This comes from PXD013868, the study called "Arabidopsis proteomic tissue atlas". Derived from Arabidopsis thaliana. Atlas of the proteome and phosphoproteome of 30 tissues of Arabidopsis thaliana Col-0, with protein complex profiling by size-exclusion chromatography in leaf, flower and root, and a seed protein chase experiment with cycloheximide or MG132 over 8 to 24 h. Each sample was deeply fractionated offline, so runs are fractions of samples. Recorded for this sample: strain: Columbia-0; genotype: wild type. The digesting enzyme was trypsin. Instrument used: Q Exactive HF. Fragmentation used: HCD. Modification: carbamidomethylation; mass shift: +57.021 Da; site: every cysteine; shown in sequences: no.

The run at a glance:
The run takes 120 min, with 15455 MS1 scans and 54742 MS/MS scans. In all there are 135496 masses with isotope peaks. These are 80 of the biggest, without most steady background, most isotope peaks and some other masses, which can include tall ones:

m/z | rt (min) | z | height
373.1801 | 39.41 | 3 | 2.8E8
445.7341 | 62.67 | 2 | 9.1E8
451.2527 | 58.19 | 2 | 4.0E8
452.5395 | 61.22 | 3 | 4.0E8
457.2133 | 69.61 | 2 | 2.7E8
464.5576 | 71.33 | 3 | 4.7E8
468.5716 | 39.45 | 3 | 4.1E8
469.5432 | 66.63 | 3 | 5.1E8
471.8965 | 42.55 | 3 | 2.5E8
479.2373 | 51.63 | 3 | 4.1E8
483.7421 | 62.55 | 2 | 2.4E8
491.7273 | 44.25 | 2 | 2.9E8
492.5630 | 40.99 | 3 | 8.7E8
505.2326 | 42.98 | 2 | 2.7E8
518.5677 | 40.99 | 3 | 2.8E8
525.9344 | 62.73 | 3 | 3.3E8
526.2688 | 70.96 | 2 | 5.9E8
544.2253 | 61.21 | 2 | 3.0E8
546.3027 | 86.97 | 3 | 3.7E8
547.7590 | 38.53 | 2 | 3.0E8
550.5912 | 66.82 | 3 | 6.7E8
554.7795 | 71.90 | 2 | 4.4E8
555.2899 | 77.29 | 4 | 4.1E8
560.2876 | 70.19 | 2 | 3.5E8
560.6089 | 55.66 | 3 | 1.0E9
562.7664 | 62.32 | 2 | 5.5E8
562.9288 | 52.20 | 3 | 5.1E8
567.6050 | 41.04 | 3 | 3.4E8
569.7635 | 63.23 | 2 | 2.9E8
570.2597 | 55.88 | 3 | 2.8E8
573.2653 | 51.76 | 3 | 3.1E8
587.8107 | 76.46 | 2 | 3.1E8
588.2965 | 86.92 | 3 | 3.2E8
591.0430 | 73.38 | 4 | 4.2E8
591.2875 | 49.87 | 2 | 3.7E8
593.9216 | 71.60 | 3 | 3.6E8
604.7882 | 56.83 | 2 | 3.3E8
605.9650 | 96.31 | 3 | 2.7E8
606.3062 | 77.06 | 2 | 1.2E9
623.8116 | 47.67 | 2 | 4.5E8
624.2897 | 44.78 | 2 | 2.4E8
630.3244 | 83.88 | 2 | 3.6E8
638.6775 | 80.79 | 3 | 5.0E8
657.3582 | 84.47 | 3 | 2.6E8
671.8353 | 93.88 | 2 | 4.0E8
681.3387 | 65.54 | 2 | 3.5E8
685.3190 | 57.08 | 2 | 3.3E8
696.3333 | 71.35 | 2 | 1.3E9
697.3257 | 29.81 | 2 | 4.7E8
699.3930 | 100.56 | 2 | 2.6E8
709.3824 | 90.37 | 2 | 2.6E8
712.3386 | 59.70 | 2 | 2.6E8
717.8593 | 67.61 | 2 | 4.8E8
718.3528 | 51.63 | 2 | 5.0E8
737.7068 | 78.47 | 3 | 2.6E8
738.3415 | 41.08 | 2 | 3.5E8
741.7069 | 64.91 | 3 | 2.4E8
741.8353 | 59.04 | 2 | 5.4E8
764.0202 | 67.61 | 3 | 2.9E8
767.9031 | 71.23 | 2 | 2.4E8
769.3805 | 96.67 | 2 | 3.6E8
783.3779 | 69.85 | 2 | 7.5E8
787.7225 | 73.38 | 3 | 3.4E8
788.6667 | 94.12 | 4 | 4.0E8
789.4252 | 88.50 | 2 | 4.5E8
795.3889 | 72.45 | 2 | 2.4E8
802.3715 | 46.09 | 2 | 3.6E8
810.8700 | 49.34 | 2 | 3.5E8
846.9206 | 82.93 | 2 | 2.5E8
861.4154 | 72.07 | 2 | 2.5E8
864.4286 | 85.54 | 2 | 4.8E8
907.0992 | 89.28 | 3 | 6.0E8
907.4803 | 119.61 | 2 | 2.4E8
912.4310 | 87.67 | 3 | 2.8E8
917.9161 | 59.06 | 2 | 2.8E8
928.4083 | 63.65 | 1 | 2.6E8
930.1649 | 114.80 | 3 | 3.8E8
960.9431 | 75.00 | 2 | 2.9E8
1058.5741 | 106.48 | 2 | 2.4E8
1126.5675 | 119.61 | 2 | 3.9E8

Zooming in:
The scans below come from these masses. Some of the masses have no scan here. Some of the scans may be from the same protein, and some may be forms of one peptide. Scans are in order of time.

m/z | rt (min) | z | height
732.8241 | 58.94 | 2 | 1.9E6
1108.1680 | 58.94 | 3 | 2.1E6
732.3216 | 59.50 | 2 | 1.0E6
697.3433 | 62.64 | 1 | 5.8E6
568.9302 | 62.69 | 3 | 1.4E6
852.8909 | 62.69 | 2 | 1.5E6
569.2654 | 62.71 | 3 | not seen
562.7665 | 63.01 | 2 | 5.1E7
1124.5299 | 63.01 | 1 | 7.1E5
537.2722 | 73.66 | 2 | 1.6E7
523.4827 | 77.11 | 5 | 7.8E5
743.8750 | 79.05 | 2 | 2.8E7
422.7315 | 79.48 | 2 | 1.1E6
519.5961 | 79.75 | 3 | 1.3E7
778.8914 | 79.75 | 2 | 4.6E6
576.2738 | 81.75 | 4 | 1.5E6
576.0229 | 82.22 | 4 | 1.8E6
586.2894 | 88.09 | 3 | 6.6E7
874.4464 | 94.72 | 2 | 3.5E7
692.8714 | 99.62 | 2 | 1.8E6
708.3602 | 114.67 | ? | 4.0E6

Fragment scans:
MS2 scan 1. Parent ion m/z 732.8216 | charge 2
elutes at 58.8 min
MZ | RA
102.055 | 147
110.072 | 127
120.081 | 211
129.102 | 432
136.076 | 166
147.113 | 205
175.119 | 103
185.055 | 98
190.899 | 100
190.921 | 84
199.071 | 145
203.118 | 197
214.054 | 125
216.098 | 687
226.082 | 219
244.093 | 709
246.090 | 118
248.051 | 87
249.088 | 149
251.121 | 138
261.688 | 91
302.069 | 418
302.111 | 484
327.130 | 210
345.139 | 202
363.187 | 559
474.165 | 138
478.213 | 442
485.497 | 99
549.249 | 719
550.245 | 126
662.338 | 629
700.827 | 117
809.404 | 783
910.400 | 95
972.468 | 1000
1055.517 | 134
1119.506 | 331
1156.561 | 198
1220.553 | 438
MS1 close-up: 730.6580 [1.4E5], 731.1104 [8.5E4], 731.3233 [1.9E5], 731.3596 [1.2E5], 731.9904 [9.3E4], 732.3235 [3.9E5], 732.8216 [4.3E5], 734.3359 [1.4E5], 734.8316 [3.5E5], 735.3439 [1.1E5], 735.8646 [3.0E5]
Sequence: NETM[+15.9949]YFIADSEK picked at isotope +1, 0.99
Source protein: PH domain-containing protein (At5g05710, A0A654FYT3)
Fragment assignments:
m/z 147.113: y1
m/z 363.187: y3
m/z 478.213: y4
m/z 549.249: y5
m/z 662.338: y6
m/z 809.404: y7
m/z 972.468: y8
m/z 1119.506: y9
m/z 1220.553: y10
m/z 244.093: b2
m/z 345.139: b3
m/z 129.102: y1-18
m/z 1156.561: y10-64
m/z 226.082: b2-18
m/z 327.130: b3-18
m/z 474.165: b4-18
m/z 216.098: a2
m/z 102.055: immonium E
m/z 120.081: immonium F
m/z 136.076: immonium Y

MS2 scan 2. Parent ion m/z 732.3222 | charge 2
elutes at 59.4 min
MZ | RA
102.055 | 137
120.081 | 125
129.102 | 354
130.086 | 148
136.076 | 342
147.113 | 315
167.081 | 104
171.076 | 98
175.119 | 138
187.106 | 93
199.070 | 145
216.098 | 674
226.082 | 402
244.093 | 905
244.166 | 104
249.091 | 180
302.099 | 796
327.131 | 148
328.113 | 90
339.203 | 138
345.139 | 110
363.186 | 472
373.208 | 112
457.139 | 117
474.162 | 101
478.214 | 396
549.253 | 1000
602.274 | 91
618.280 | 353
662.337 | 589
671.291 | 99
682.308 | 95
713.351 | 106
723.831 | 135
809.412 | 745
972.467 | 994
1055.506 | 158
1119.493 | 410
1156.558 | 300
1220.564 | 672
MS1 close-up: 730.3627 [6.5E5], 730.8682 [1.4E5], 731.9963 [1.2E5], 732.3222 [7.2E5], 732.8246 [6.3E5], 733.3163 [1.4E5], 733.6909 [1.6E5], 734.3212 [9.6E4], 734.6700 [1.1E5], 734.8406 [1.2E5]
Sequence: NETM[+15.9949]YFIADSEK, 0.99
Source protein: PH domain-containing protein (At5g05710, A0A654FYT3)
Fragment assignments:
m/z 147.113: y1
m/z 363.186: y3
m/z 478.214: y4
m/z 549.253: y5
m/z 662.337: y6
m/z 809.412: y7
m/z 972.467: y8
m/z 1119.493: y9
m/z 1220.564: y10
m/z 244.093: b2
m/z 345.139: b3
m/z 129.102: y1-18
m/z 130.086: y1-17
m/z 1055.506: y9-64
m/z 1156.558: y10-64
m/z 602.274: y10-17^2
m/z 226.082: b2-18
m/z 327.131: b3-18
m/z 328.113: b3-17
m/z 474.162: b4-18
m/z 216.098: a2
m/z 249.091: int. TM[+15.9949]
m/z 102.055: immonium E
m/z 120.081: immonium F
m/z 136.076: immonium Y

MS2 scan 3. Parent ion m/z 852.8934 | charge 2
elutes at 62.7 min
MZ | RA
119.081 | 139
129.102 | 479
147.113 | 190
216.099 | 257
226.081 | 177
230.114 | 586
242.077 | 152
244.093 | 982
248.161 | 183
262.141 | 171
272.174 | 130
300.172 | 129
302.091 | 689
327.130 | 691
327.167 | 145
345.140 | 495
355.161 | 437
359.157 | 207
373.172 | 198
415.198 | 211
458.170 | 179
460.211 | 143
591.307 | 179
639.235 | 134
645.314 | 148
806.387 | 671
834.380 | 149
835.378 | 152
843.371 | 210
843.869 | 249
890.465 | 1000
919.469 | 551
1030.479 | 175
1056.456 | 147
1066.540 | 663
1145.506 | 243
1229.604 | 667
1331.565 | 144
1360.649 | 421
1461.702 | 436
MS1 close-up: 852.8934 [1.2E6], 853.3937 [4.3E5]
Against scan 2, the neutral mass is about 241.14 Da heavier. Shared peaks include scan 2's b2, b3 and y1. Moved by the same mass: that scan's y9 to 1360.649 (y11 here), y10 to 1461.702 (y12 here).
Sequence: NETMYFIADSEKEK, 0.99
Source protein: PH domain-containing protein (At5g05710, A0A654FYT3)
Fragment assignments:
m/z 147.113: y1
m/z 806.387: y7
m/z 919.469: y8
m/z 1066.540: y9
m/z 1229.604: y10
m/z 1360.649: y11
m/z 1461.702: y12
m/z 244.093: b2
m/z 345.140: b3
m/z 639.235: b5
m/z 129.102: y1-18
m/z 226.081: b2-18
m/z 327.130: b3-18
m/z 458.170: b4-18
m/z 216.099: a2

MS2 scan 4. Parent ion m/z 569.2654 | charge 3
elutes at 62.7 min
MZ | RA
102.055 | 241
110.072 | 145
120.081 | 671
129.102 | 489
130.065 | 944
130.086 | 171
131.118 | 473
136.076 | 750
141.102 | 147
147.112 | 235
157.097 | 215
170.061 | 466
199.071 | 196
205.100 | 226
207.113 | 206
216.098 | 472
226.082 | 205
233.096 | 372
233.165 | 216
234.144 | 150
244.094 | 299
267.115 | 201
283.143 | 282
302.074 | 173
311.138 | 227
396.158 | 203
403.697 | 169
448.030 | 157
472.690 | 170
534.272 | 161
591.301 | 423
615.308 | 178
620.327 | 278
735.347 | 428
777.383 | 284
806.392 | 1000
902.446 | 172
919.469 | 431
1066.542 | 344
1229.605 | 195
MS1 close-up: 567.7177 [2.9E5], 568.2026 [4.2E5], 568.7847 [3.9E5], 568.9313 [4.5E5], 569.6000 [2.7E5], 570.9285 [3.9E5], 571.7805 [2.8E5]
Sequence: NETMYFIADSEKEK picked at isotope +1, 0.99
Source protein: PH domain-containing protein (At5g05710, A0A654FYT3)
Fragment assignments:
m/z 147.112: y1
m/z 620.327: y5
m/z 735.347: y6
m/z 806.392: y7
m/z 403.697: y7^2
m/z 919.469: y8
m/z 1066.542: y9
m/z 1229.605: y10
m/z 615.308: y10^2
m/z 244.094: b2
m/z 129.102: y1-18
m/z 130.086: y1-17
m/z 902.446: y8-17
m/z 226.082: b2-18
m/z 216.098: a2
m/z 205.100: int. TM-28
m/z 233.096: int. TM
m/z 283.143: int. YF-28
m/z 311.138: int. YF
m/z 396.158: int. TMY
m/z 102.055: immonium E
m/z 120.081: immonium F
m/z 136.076: immonium Y

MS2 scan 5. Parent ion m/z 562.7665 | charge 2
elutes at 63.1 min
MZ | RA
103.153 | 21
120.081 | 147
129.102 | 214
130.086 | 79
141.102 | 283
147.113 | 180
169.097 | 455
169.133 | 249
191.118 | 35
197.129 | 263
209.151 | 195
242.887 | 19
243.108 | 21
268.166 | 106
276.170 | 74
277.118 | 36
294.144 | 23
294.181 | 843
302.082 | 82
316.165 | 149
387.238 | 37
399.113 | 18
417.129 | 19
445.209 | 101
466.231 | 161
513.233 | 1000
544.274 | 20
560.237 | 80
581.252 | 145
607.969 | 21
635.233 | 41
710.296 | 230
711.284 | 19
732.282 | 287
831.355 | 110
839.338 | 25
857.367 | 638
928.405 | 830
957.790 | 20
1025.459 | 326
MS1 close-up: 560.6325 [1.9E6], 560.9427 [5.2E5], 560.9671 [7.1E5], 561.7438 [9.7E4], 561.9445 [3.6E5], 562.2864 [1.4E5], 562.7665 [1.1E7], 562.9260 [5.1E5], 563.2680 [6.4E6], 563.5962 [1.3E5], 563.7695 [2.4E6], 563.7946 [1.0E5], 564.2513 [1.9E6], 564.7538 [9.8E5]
Sequence: VPAFEDGDFK, 0.99
Source protein: Glutathione S-transferase F7 (GSTF7, Q9SRY5) (or a close relative)
Fragment assignments:
m/z 147.113: y1
m/z 294.181: y2
m/z 466.231: y4
m/z 581.252: y5
m/z 710.296: y6
m/z 857.367: y7
m/z 928.405: y8
m/z 1025.459: y9
m/z 513.233: y9^2
m/z 197.129: b2
m/z 268.166: b3
m/z 544.274: b5
m/z 831.355: b8
m/z 129.102: y1-18
m/z 130.086: y1-17
m/z 276.170: y2-18
m/z 169.133: a2
m/z 141.102: int. PA-28
m/z 169.097: int. PA
m/z 277.118: int. FE
m/z 316.165: int. PAF
m/z 445.209: int. PAFE
m/z 560.237: int. PAFED
m/z 120.081: immonium F

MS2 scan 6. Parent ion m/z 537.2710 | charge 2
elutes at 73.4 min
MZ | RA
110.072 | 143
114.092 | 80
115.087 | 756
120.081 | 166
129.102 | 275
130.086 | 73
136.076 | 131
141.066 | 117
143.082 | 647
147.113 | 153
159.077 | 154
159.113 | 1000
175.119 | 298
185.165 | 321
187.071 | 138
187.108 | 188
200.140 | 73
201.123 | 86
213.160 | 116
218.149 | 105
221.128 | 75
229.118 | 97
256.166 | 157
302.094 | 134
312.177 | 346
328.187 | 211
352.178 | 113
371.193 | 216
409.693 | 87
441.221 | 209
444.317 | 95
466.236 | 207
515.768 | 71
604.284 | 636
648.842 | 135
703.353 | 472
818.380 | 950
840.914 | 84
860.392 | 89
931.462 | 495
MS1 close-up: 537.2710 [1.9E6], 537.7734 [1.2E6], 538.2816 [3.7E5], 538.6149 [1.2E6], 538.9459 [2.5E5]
Sequence: [+43.0058]-VLDVYEHR, 0.85 / other, 0.15
Source protein: Glutathione S-transferase F7 (GSTF7, Q9SRY5) (or a close relative)
Fragment assignments:
m/z 175.119: y1
m/z 312.177: y2
m/z 441.221: y3
m/z 604.284: y4
m/z 703.353: y5
m/z 352.178: y5^2
m/z 818.380: y6
m/z 409.693: y6^2
m/z 931.462: y7
m/z 466.236: y7^2
m/z 143.082: b1
m/z 256.166: b2
m/z 371.193: b3
m/z 115.087: a1
m/z 201.123: int. LD-28
m/z 229.118: int. LD
m/z 328.187: int. LDV
m/z 110.072: immonium H
m/z 136.076: immonium Y

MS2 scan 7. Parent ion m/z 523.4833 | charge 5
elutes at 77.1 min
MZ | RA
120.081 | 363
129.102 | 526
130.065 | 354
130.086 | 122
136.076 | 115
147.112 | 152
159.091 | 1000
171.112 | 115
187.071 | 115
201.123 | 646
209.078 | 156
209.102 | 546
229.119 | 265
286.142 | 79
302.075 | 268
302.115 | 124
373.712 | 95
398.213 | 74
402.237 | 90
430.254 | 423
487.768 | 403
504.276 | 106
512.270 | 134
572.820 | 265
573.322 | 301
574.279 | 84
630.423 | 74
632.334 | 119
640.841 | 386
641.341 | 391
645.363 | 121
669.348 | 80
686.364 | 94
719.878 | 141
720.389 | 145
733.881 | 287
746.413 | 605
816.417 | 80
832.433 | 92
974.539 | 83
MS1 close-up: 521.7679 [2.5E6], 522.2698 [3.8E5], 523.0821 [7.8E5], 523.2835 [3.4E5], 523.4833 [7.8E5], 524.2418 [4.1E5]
Sequence: KLFDERPHVSAWVADITSRPSAK picked at isotope +3, 0.90
Source protein: Glutathione S-transferase F7 (GSTF7, Q9SRY5)
Fragment assignments:
m/z 147.112: y1
m/z 402.237: y4
m/z 645.363: y6
m/z 746.413: y7
m/z 373.712: y7^2
m/z 430.254: y8^2
m/z 974.539: y9
m/z 487.768: y9^2
m/z 572.820: y11^2
m/z 504.276: b4
m/z 512.270: b8^2
m/z 640.841: b11^2
m/z 733.881: b12^2
m/z 129.102: y1-18
m/z 130.086: y1-17
m/z 201.123: y2-17
m/z 632.334: b11-17^2
m/z 171.112: int. VA
m/z 187.071: int. AD
m/z 229.119: int. DI
m/z 286.142: int. VAD
m/z 120.081: immonium F
m/z 159.091: immonium W
m/z 573.322: y11^2+i
m/z 641.341: b11^2+i

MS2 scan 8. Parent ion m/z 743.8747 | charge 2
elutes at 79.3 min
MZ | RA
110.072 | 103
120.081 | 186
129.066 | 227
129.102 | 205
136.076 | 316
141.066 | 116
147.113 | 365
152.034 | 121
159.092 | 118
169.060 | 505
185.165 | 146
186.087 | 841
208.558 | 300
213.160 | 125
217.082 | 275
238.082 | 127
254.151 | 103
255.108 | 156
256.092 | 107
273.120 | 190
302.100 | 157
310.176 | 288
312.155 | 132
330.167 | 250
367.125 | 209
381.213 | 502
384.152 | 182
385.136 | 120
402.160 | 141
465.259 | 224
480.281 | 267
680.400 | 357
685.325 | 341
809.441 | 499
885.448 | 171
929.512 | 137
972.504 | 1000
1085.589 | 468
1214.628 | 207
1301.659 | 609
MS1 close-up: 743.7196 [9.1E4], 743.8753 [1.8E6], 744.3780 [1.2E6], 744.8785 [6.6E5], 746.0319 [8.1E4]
Sequence: GQSELYESIVAYK, 0.99
Source protein: Pentatricopeptide repeat-containing protein At3g15590, mitochondrial (At3g15590, Q9LRP6)
Fragment assignments:
m/z 147.113: y1
m/z 310.176: y2
m/z 381.213: y3
m/z 480.281: y4
m/z 680.400: y6
m/z 809.441: y7
m/z 972.504: y8
m/z 1085.589: y9
m/z 1214.628: y10
m/z 1301.659: y11
m/z 186.087: b2
m/z 273.120: b3
m/z 402.160: b4
m/z 129.102: y1-18
m/z 169.060: b2-17
m/z 255.108: b3-18
m/z 256.092: b3-17
m/z 384.152: b4-18
m/z 385.136: b4-17
m/z 185.165: int. IV-28
m/z 213.160: int. IV
m/z 217.082: int. SE
m/z 312.155: int. SEL-18
m/z 330.167: int. SEL
m/z 136.076: immonium Y

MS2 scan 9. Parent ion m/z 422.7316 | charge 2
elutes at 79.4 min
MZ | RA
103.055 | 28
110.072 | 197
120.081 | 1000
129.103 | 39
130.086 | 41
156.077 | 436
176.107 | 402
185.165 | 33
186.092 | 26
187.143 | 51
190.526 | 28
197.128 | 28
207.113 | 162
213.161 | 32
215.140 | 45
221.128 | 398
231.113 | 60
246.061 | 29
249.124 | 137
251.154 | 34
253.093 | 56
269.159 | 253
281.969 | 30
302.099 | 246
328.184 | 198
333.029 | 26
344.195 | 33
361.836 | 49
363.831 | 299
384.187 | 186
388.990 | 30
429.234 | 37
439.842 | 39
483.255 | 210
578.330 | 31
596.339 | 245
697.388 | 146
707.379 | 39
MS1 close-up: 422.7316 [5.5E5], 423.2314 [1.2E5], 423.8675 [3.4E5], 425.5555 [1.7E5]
Sequence: FTLVDLH, 0.99
Source protein: Glutathione S-transferase F7 (GSTF7, Q9SRY5) (or a close relative)
Fragment assignments:
m/z 156.077: y1
m/z 269.159: y2
m/z 384.187: y3
m/z 483.255: y4
m/z 596.339: y5
m/z 697.388: y6
m/z 249.124: b2
m/z 578.330: y5-18
m/z 231.113: b2-18
m/z 344.195: b3-18
m/z 221.128: a2
m/z 185.165: int. LV-28
m/z 187.143: int. TL-28
m/z 197.128: int. TL-18
m/z 213.161: int. LV
m/z 215.140: int. TL
m/z 328.184: int. LVD
m/z 429.234: int. TLVD
m/z 110.072: immonium H
m/z 120.081: immonium F

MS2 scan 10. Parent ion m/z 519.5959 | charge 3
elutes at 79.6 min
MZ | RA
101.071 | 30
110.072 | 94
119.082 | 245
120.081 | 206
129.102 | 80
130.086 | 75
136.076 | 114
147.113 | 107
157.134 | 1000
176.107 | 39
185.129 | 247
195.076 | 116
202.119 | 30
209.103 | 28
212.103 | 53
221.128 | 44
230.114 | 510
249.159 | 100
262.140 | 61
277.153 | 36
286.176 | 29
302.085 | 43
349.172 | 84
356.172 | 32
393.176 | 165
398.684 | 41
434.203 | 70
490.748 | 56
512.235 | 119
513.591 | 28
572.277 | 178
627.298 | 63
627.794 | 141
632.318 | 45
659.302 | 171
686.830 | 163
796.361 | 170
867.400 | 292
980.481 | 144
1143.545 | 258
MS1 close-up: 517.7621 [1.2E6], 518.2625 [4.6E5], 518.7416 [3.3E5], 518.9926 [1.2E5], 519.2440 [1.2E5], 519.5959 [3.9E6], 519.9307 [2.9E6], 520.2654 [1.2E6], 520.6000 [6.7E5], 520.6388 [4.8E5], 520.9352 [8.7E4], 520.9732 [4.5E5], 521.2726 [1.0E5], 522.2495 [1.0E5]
Sequence: AITQYIAHFYSDK, 0.99
Source protein: Glutathione S-transferase F7 (GSTF7, Q9SRY5)
Fragment assignments:
m/z 147.113: y1
m/z 262.140: y2
m/z 349.172: y3
m/z 512.235: y4
m/z 659.302: y5
m/z 796.361: y6
m/z 398.684: y6^2
m/z 867.400: y7
m/z 434.203: y7^2
m/z 980.481: y8
m/z 490.748: y8^2
m/z 1143.545: y9
m/z 572.277: y9^2
m/z 686.830: y11^2
m/z 185.129: b2
m/z 286.176: b3
m/z 129.102: y1-18
m/z 130.086: y1-17
m/z 627.298: y10-18^2
m/z 627.794: y10-17^2
m/z 157.134: a2
m/z 513.591: parent-18^3
m/z 202.119: int. TQ-28
m/z 209.103: int. AH
m/z 212.103: int. TQ-18
m/z 230.114: int. TQ
m/z 249.159: int. YI-28
m/z 277.153: int. YI
m/z 356.172: int. AHF
m/z 393.176: int. TQY
m/z 101.071: immonium Q
m/z 110.072: immonium H
m/z 120.081: immonium F
m/z 136.076: immonium Y

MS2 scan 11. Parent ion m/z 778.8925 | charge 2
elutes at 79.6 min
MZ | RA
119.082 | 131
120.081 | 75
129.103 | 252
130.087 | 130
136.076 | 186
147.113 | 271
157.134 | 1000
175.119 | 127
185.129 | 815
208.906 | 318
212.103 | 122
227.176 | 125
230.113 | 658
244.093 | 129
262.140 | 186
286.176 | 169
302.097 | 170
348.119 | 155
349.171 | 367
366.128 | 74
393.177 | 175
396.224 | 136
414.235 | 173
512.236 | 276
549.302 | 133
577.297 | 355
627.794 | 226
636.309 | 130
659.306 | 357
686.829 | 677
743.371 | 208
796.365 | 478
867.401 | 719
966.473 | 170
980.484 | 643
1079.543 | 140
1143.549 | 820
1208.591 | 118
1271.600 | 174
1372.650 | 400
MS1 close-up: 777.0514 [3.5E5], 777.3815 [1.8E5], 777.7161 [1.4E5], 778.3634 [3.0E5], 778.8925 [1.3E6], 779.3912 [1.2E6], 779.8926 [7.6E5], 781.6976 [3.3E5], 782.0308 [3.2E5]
Same neutral mass as scan 10, in a different charge state and at about the same time. Shared peaks include that scan's y3, y4, y5, y6, y7, y8, y9 and y11^2.
Sequence: AITQYIAHFYSDK, 0.99
Source protein: Glutathione S-transferase F7 (GSTF7, Q9SRY5)
Fragment assignments:
m/z 147.113: y1
m/z 262.140: y2
m/z 349.171: y3
m/z 512.236: y4
m/z 659.306: y5
m/z 796.365: y6
m/z 867.401: y7
m/z 980.484: y8
m/z 1143.549: y9
m/z 1271.600: y10
m/z 636.309: y10^2
m/z 1372.650: y11
m/z 686.829: y11^2
m/z 743.371: y12^2
m/z 185.129: b2
m/z 286.176: b3
m/z 414.235: b4
m/z 577.297: b5
m/z 129.103: y1-18
m/z 130.087: y1-17
m/z 627.794: y10-17^2
m/z 396.224: b4-18
m/z 157.134: a2
m/z 549.302: a5
m/z 212.103: int. TQ-18
m/z 230.113: int. TQ
m/z 348.119: int. YSD-18
m/z 366.128: int. YSD
m/z 393.177: int. TQY
m/z 120.081: immonium F
m/z 136.076: immonium Y

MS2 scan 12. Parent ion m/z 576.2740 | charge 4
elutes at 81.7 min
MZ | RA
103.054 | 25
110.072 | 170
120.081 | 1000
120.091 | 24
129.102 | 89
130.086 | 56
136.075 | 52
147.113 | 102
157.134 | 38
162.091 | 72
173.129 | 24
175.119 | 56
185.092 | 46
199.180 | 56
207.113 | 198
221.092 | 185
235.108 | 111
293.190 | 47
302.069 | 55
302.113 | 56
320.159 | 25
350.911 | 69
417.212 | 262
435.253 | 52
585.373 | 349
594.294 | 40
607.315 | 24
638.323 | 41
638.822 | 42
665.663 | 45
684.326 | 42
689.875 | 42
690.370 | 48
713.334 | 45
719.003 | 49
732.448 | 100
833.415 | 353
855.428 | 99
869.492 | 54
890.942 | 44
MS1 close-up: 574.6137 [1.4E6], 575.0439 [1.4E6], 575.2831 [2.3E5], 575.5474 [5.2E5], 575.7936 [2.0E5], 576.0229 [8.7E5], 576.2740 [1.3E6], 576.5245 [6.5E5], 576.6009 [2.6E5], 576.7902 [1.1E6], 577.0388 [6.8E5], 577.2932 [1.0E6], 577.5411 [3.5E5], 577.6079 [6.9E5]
Sequence: FSGDNASEDHCLVHFPSLIR picked at isotope +1, 0.90
Source protein: mRNA cap guanine-N(7) methyltransferase 2 (At3g52210, Q5HZ60)
Fragment assignments:
m/z 175.119: y1
m/z 585.373: y5
m/z 293.190: y5^2
m/z 732.448: y6
m/z 869.492: y7
m/z 435.253: y7^2
m/z 689.875: y11^2
m/z 855.428: y14^2
m/z 890.942: y15^2
m/z 594.294: y15^3
m/z 235.108: b2
m/z 207.113: a2
m/z 185.092: int. PS
m/z 110.072: immonium H
m/z 120.081: immonium F
m/z 690.370: y11^2+i

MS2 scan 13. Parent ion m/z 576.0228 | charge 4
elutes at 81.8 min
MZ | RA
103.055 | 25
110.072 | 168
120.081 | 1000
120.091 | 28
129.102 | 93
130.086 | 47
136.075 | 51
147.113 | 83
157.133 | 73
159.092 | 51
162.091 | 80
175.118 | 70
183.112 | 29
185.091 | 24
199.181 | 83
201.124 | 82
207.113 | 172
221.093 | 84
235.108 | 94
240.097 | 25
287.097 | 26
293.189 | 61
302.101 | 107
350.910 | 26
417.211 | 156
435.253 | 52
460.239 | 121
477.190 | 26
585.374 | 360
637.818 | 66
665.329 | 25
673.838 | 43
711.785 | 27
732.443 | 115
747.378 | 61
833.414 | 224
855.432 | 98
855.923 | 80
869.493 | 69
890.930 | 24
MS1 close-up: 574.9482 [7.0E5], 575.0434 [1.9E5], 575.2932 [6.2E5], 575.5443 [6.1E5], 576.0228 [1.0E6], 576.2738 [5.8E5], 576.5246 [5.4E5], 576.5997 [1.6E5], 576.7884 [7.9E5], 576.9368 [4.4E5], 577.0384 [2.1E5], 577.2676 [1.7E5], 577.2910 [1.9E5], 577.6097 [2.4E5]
Sequence: FSGDNASEDHCLVHFPSLIR, 0.90
Source protein: mRNA cap guanine-N(7) methyltransferase 2 (At3g52210, Q5HZ60)
Fragment assignments:
m/z 175.118: y1
m/z 585.374: y5
m/z 293.189: y5^2
m/z 732.443: y6
m/z 869.493: y7
m/z 435.253: y7^2
m/z 747.378: y12^2
m/z 855.432: y14^2
m/z 890.930: y15^2
m/z 235.108: b2
m/z 207.113: a2
m/z 183.112: int. SL-18
m/z 185.091: int. PS
m/z 201.124: int. SL
m/z 287.097: int. GDN
m/z 110.072: immonium H
m/z 120.081: immonium F

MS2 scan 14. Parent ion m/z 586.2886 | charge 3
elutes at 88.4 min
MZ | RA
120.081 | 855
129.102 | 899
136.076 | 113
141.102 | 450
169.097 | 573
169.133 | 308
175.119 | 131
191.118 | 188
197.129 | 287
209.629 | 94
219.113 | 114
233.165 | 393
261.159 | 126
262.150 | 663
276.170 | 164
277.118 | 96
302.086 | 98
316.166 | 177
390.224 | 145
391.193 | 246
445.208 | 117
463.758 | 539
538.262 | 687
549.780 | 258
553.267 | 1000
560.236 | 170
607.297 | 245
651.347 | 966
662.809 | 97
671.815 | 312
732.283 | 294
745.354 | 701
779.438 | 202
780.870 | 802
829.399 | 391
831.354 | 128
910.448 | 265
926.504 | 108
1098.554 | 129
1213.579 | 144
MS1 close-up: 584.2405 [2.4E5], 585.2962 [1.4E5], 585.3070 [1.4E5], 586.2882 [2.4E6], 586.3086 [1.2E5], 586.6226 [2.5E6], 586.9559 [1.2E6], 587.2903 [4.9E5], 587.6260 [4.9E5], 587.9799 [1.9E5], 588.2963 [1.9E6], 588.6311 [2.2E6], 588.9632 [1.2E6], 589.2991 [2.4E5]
Relative to scan 5, the neutral mass is about 632.33 Da heavier. Recurring here: that scan's b2 and b8. Shifted by that mass, divided by the ion's charge: scan 5's y1 to 779.438 (y6 here), y2 to 926.504 (y7 here), y4 to 1098.554 (y9 here), y5 to 1213.579 (y10 here), y9^2 to 829.399 (y14^2 here).
Sequence: VPAFEDGDFKLFESR, 0.60 / VPAFEDGDFKIFESR, 0.35
Source protein: Glutathione S-transferase F7 (GSTF7, Q9SRY5) (or a close relative)
Fragment assignments, assuming the first:
m/z 175.119: y1
m/z 262.150: y2
m/z 391.193: y3
m/z 538.262: y4
m/z 651.347: y5
m/z 779.438: y6
m/z 390.224: y6^2
m/z 926.504: y7
m/z 463.758: y7^2
m/z 1098.554: y9
m/z 549.780: y9^2
m/z 1213.579: y10
m/z 607.297: y10^2
m/z 671.815: y11^2
m/z 745.354: y12^2
m/z 780.870: y13^2
m/z 829.399: y14^2
m/z 553.267: y14^3
m/z 197.129: b2
m/z 831.354: b8
m/z 662.809: y11-18^2
m/z 169.133: a2
m/z 141.102: int. PA-28
m/z 169.097: int. PA
m/z 191.118: int. AF-28
m/z 219.113: int. AF
m/z 233.165: int. LF-28
m/z 261.159: int. LF
m/z 276.170: int. FK
m/z 277.118: int. FE
m/z 316.166: int. PAF
m/z 445.208: int. PAFE
m/z 560.236: int. PAFED
m/z 120.081: immonium F

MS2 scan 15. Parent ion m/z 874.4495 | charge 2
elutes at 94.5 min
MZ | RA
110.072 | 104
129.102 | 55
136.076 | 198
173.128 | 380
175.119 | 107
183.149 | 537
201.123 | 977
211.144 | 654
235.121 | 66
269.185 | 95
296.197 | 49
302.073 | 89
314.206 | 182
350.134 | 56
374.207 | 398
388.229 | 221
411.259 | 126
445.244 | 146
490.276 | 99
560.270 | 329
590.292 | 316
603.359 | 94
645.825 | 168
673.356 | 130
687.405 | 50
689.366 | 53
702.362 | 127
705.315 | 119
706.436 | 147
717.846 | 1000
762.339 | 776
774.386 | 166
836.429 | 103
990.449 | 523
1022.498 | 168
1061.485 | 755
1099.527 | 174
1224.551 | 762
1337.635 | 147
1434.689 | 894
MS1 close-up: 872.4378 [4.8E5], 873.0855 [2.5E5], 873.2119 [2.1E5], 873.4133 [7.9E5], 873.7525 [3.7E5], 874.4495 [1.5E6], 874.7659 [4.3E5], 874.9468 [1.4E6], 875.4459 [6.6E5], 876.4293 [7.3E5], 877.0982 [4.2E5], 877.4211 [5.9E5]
Sequence: SLLPLYADIGDSDNVR, 0.99
Source protein: Pentatricopeptide repeat-containing protein At3g15590, mitochondrial (At3g15590, Q9LRP6)
Fragment assignments:
m/z 175.119: y1
m/z 388.229: y3
m/z 590.292: y5
m/z 705.315: y6
m/z 762.339: y7
m/z 990.449: y9
m/z 1061.485: y10
m/z 1224.551: y11
m/z 1337.635: y12
m/z 1434.689: y13
m/z 717.846: y13^2
m/z 774.386: y14^2
m/z 201.123: b2
m/z 314.206: b3
m/z 411.259: b4
m/z 687.405: b6
m/z 296.197: b3-18
m/z 173.128: a2
m/z 183.149: int. LP-28
m/z 211.144: int. LP
m/z 350.134: int. YAD
m/z 374.207: int. PLY
m/z 445.244: int. PLYA
m/z 560.270: int. PLYAD
m/z 673.356: int. PLYADI
m/z 136.076: immonium Y

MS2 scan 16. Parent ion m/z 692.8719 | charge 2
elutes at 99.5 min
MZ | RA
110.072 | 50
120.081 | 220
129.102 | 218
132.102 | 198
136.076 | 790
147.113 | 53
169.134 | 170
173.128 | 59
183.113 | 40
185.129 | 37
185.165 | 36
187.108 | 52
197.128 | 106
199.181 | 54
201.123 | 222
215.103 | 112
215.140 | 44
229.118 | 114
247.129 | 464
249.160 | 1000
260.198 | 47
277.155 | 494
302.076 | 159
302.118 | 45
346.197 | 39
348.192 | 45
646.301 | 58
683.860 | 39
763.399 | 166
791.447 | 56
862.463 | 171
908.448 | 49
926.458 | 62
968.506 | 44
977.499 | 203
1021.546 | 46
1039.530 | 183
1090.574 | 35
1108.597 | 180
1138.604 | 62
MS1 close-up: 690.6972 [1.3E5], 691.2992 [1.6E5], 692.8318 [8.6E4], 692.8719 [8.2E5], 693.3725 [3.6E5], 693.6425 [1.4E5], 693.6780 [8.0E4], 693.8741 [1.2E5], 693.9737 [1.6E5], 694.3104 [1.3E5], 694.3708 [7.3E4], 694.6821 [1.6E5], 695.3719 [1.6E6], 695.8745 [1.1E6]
Sequence: YLASDKFTLVDL, 0.99
Source protein: Glutathione S-transferase F7 (GSTF7, Q9SRY5)
Fragment assignments:
m/z 132.102: y1
m/z 247.129: y2
m/z 346.197: y3
m/z 1108.597: y10
m/z 277.155: b2
m/z 348.192: b3
m/z 926.458: b8
m/z 1138.604: b10
m/z 229.118: y2-18
m/z 1090.574: y10-18
m/z 908.448: b8-18
m/z 1021.546: b9-18
m/z 249.160: a2
m/z 683.860: parent-18^2
m/z 185.129: int. LA
m/z 187.108: int. VD-28
m/z 197.128: int. TL-18
m/z 215.103: int. VD
m/z 215.140: int. TL
m/z 120.081: immonium F
m/z 136.076: immonium Y

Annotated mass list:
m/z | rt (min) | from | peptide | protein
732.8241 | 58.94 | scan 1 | NETM[+15.9949]YFIADSEK picked at isotope +1 | PH domain-containing protein (A0A654FYT3)
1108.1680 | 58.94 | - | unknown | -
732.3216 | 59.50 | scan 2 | NETM[+15.9949]YFIADSEK | PH domain-containing protein (A0A654FYT3)
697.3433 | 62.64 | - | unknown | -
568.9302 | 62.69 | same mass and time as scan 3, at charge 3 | NETMYFIADSEKEK | PH domain-containing protein (A0A654FYT3)
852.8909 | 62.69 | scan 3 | NETMYFIADSEKEK | PH domain-containing protein (A0A654FYT3)
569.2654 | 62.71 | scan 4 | NETMYFIADSEKEK picked at isotope +1 | PH domain-containing protein (A0A654FYT3)
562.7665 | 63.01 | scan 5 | VPAFEDGDFK | GSTF7 (or a close relative)
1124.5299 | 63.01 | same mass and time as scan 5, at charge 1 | VPAFEDGDFK | GSTF7 (or a close relative)
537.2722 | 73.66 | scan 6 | [+43.0058]-VLDVYEHR | GSTF7 (or a close relative)
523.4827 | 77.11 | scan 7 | KLFDERPHVSAWVADITSRPSAK picked at isotope +3 | GSTF7
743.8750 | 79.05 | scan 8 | GQSELYESIVAYK | At3g15590
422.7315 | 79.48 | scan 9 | FTLVDLH | GSTF7 (or a close relative)
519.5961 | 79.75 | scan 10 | AITQYIAHFYSDK | GSTF7
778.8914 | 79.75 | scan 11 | AITQYIAHFYSDK | GSTF7
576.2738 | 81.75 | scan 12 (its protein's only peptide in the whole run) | FSGDNASEDHCLVHFPSLIR picked at isotope +1 | At3g52210 (rests on one peptide)
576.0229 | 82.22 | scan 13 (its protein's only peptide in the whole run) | FSGDNASEDHCLVHFPSLIR | At3g52210 (rests on one peptide)
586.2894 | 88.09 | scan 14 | VPAFEDGDFKLFESR (I or L uncertain) | GSTF7 (or a close relative)
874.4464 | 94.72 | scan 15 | SLLPLYADIGDSDNVR | At3g15590
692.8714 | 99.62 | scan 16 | YLASDKFTLVDL | GSTF7
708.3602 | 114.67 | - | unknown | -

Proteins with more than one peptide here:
- Scans 1, 2, 3 and 4: 2 peptides of PH domain-containing protein (At5g05710, A0A654FYT3). These scans cover residues 101-114 of its 144 residues.
- Scans 5, 6, 7, 9, 10, 11, 14 and 16: 7 peptides of Glutathione S-transferase F7 (GSTF7, Q9SRY5). These scans cover residues 55-82, 144-151, 157-169 and 184-206 of its 209 residues. 4 of the peptides could also come from a close relative.
- Scans 8 and 15: 2 peptides of Pentatricopeptide repeat-containing protein At3g15590, mitochondrial (At3g15590, Q9LRP6). These scans cover residues 143-155 and 386-401 of its 610 residues.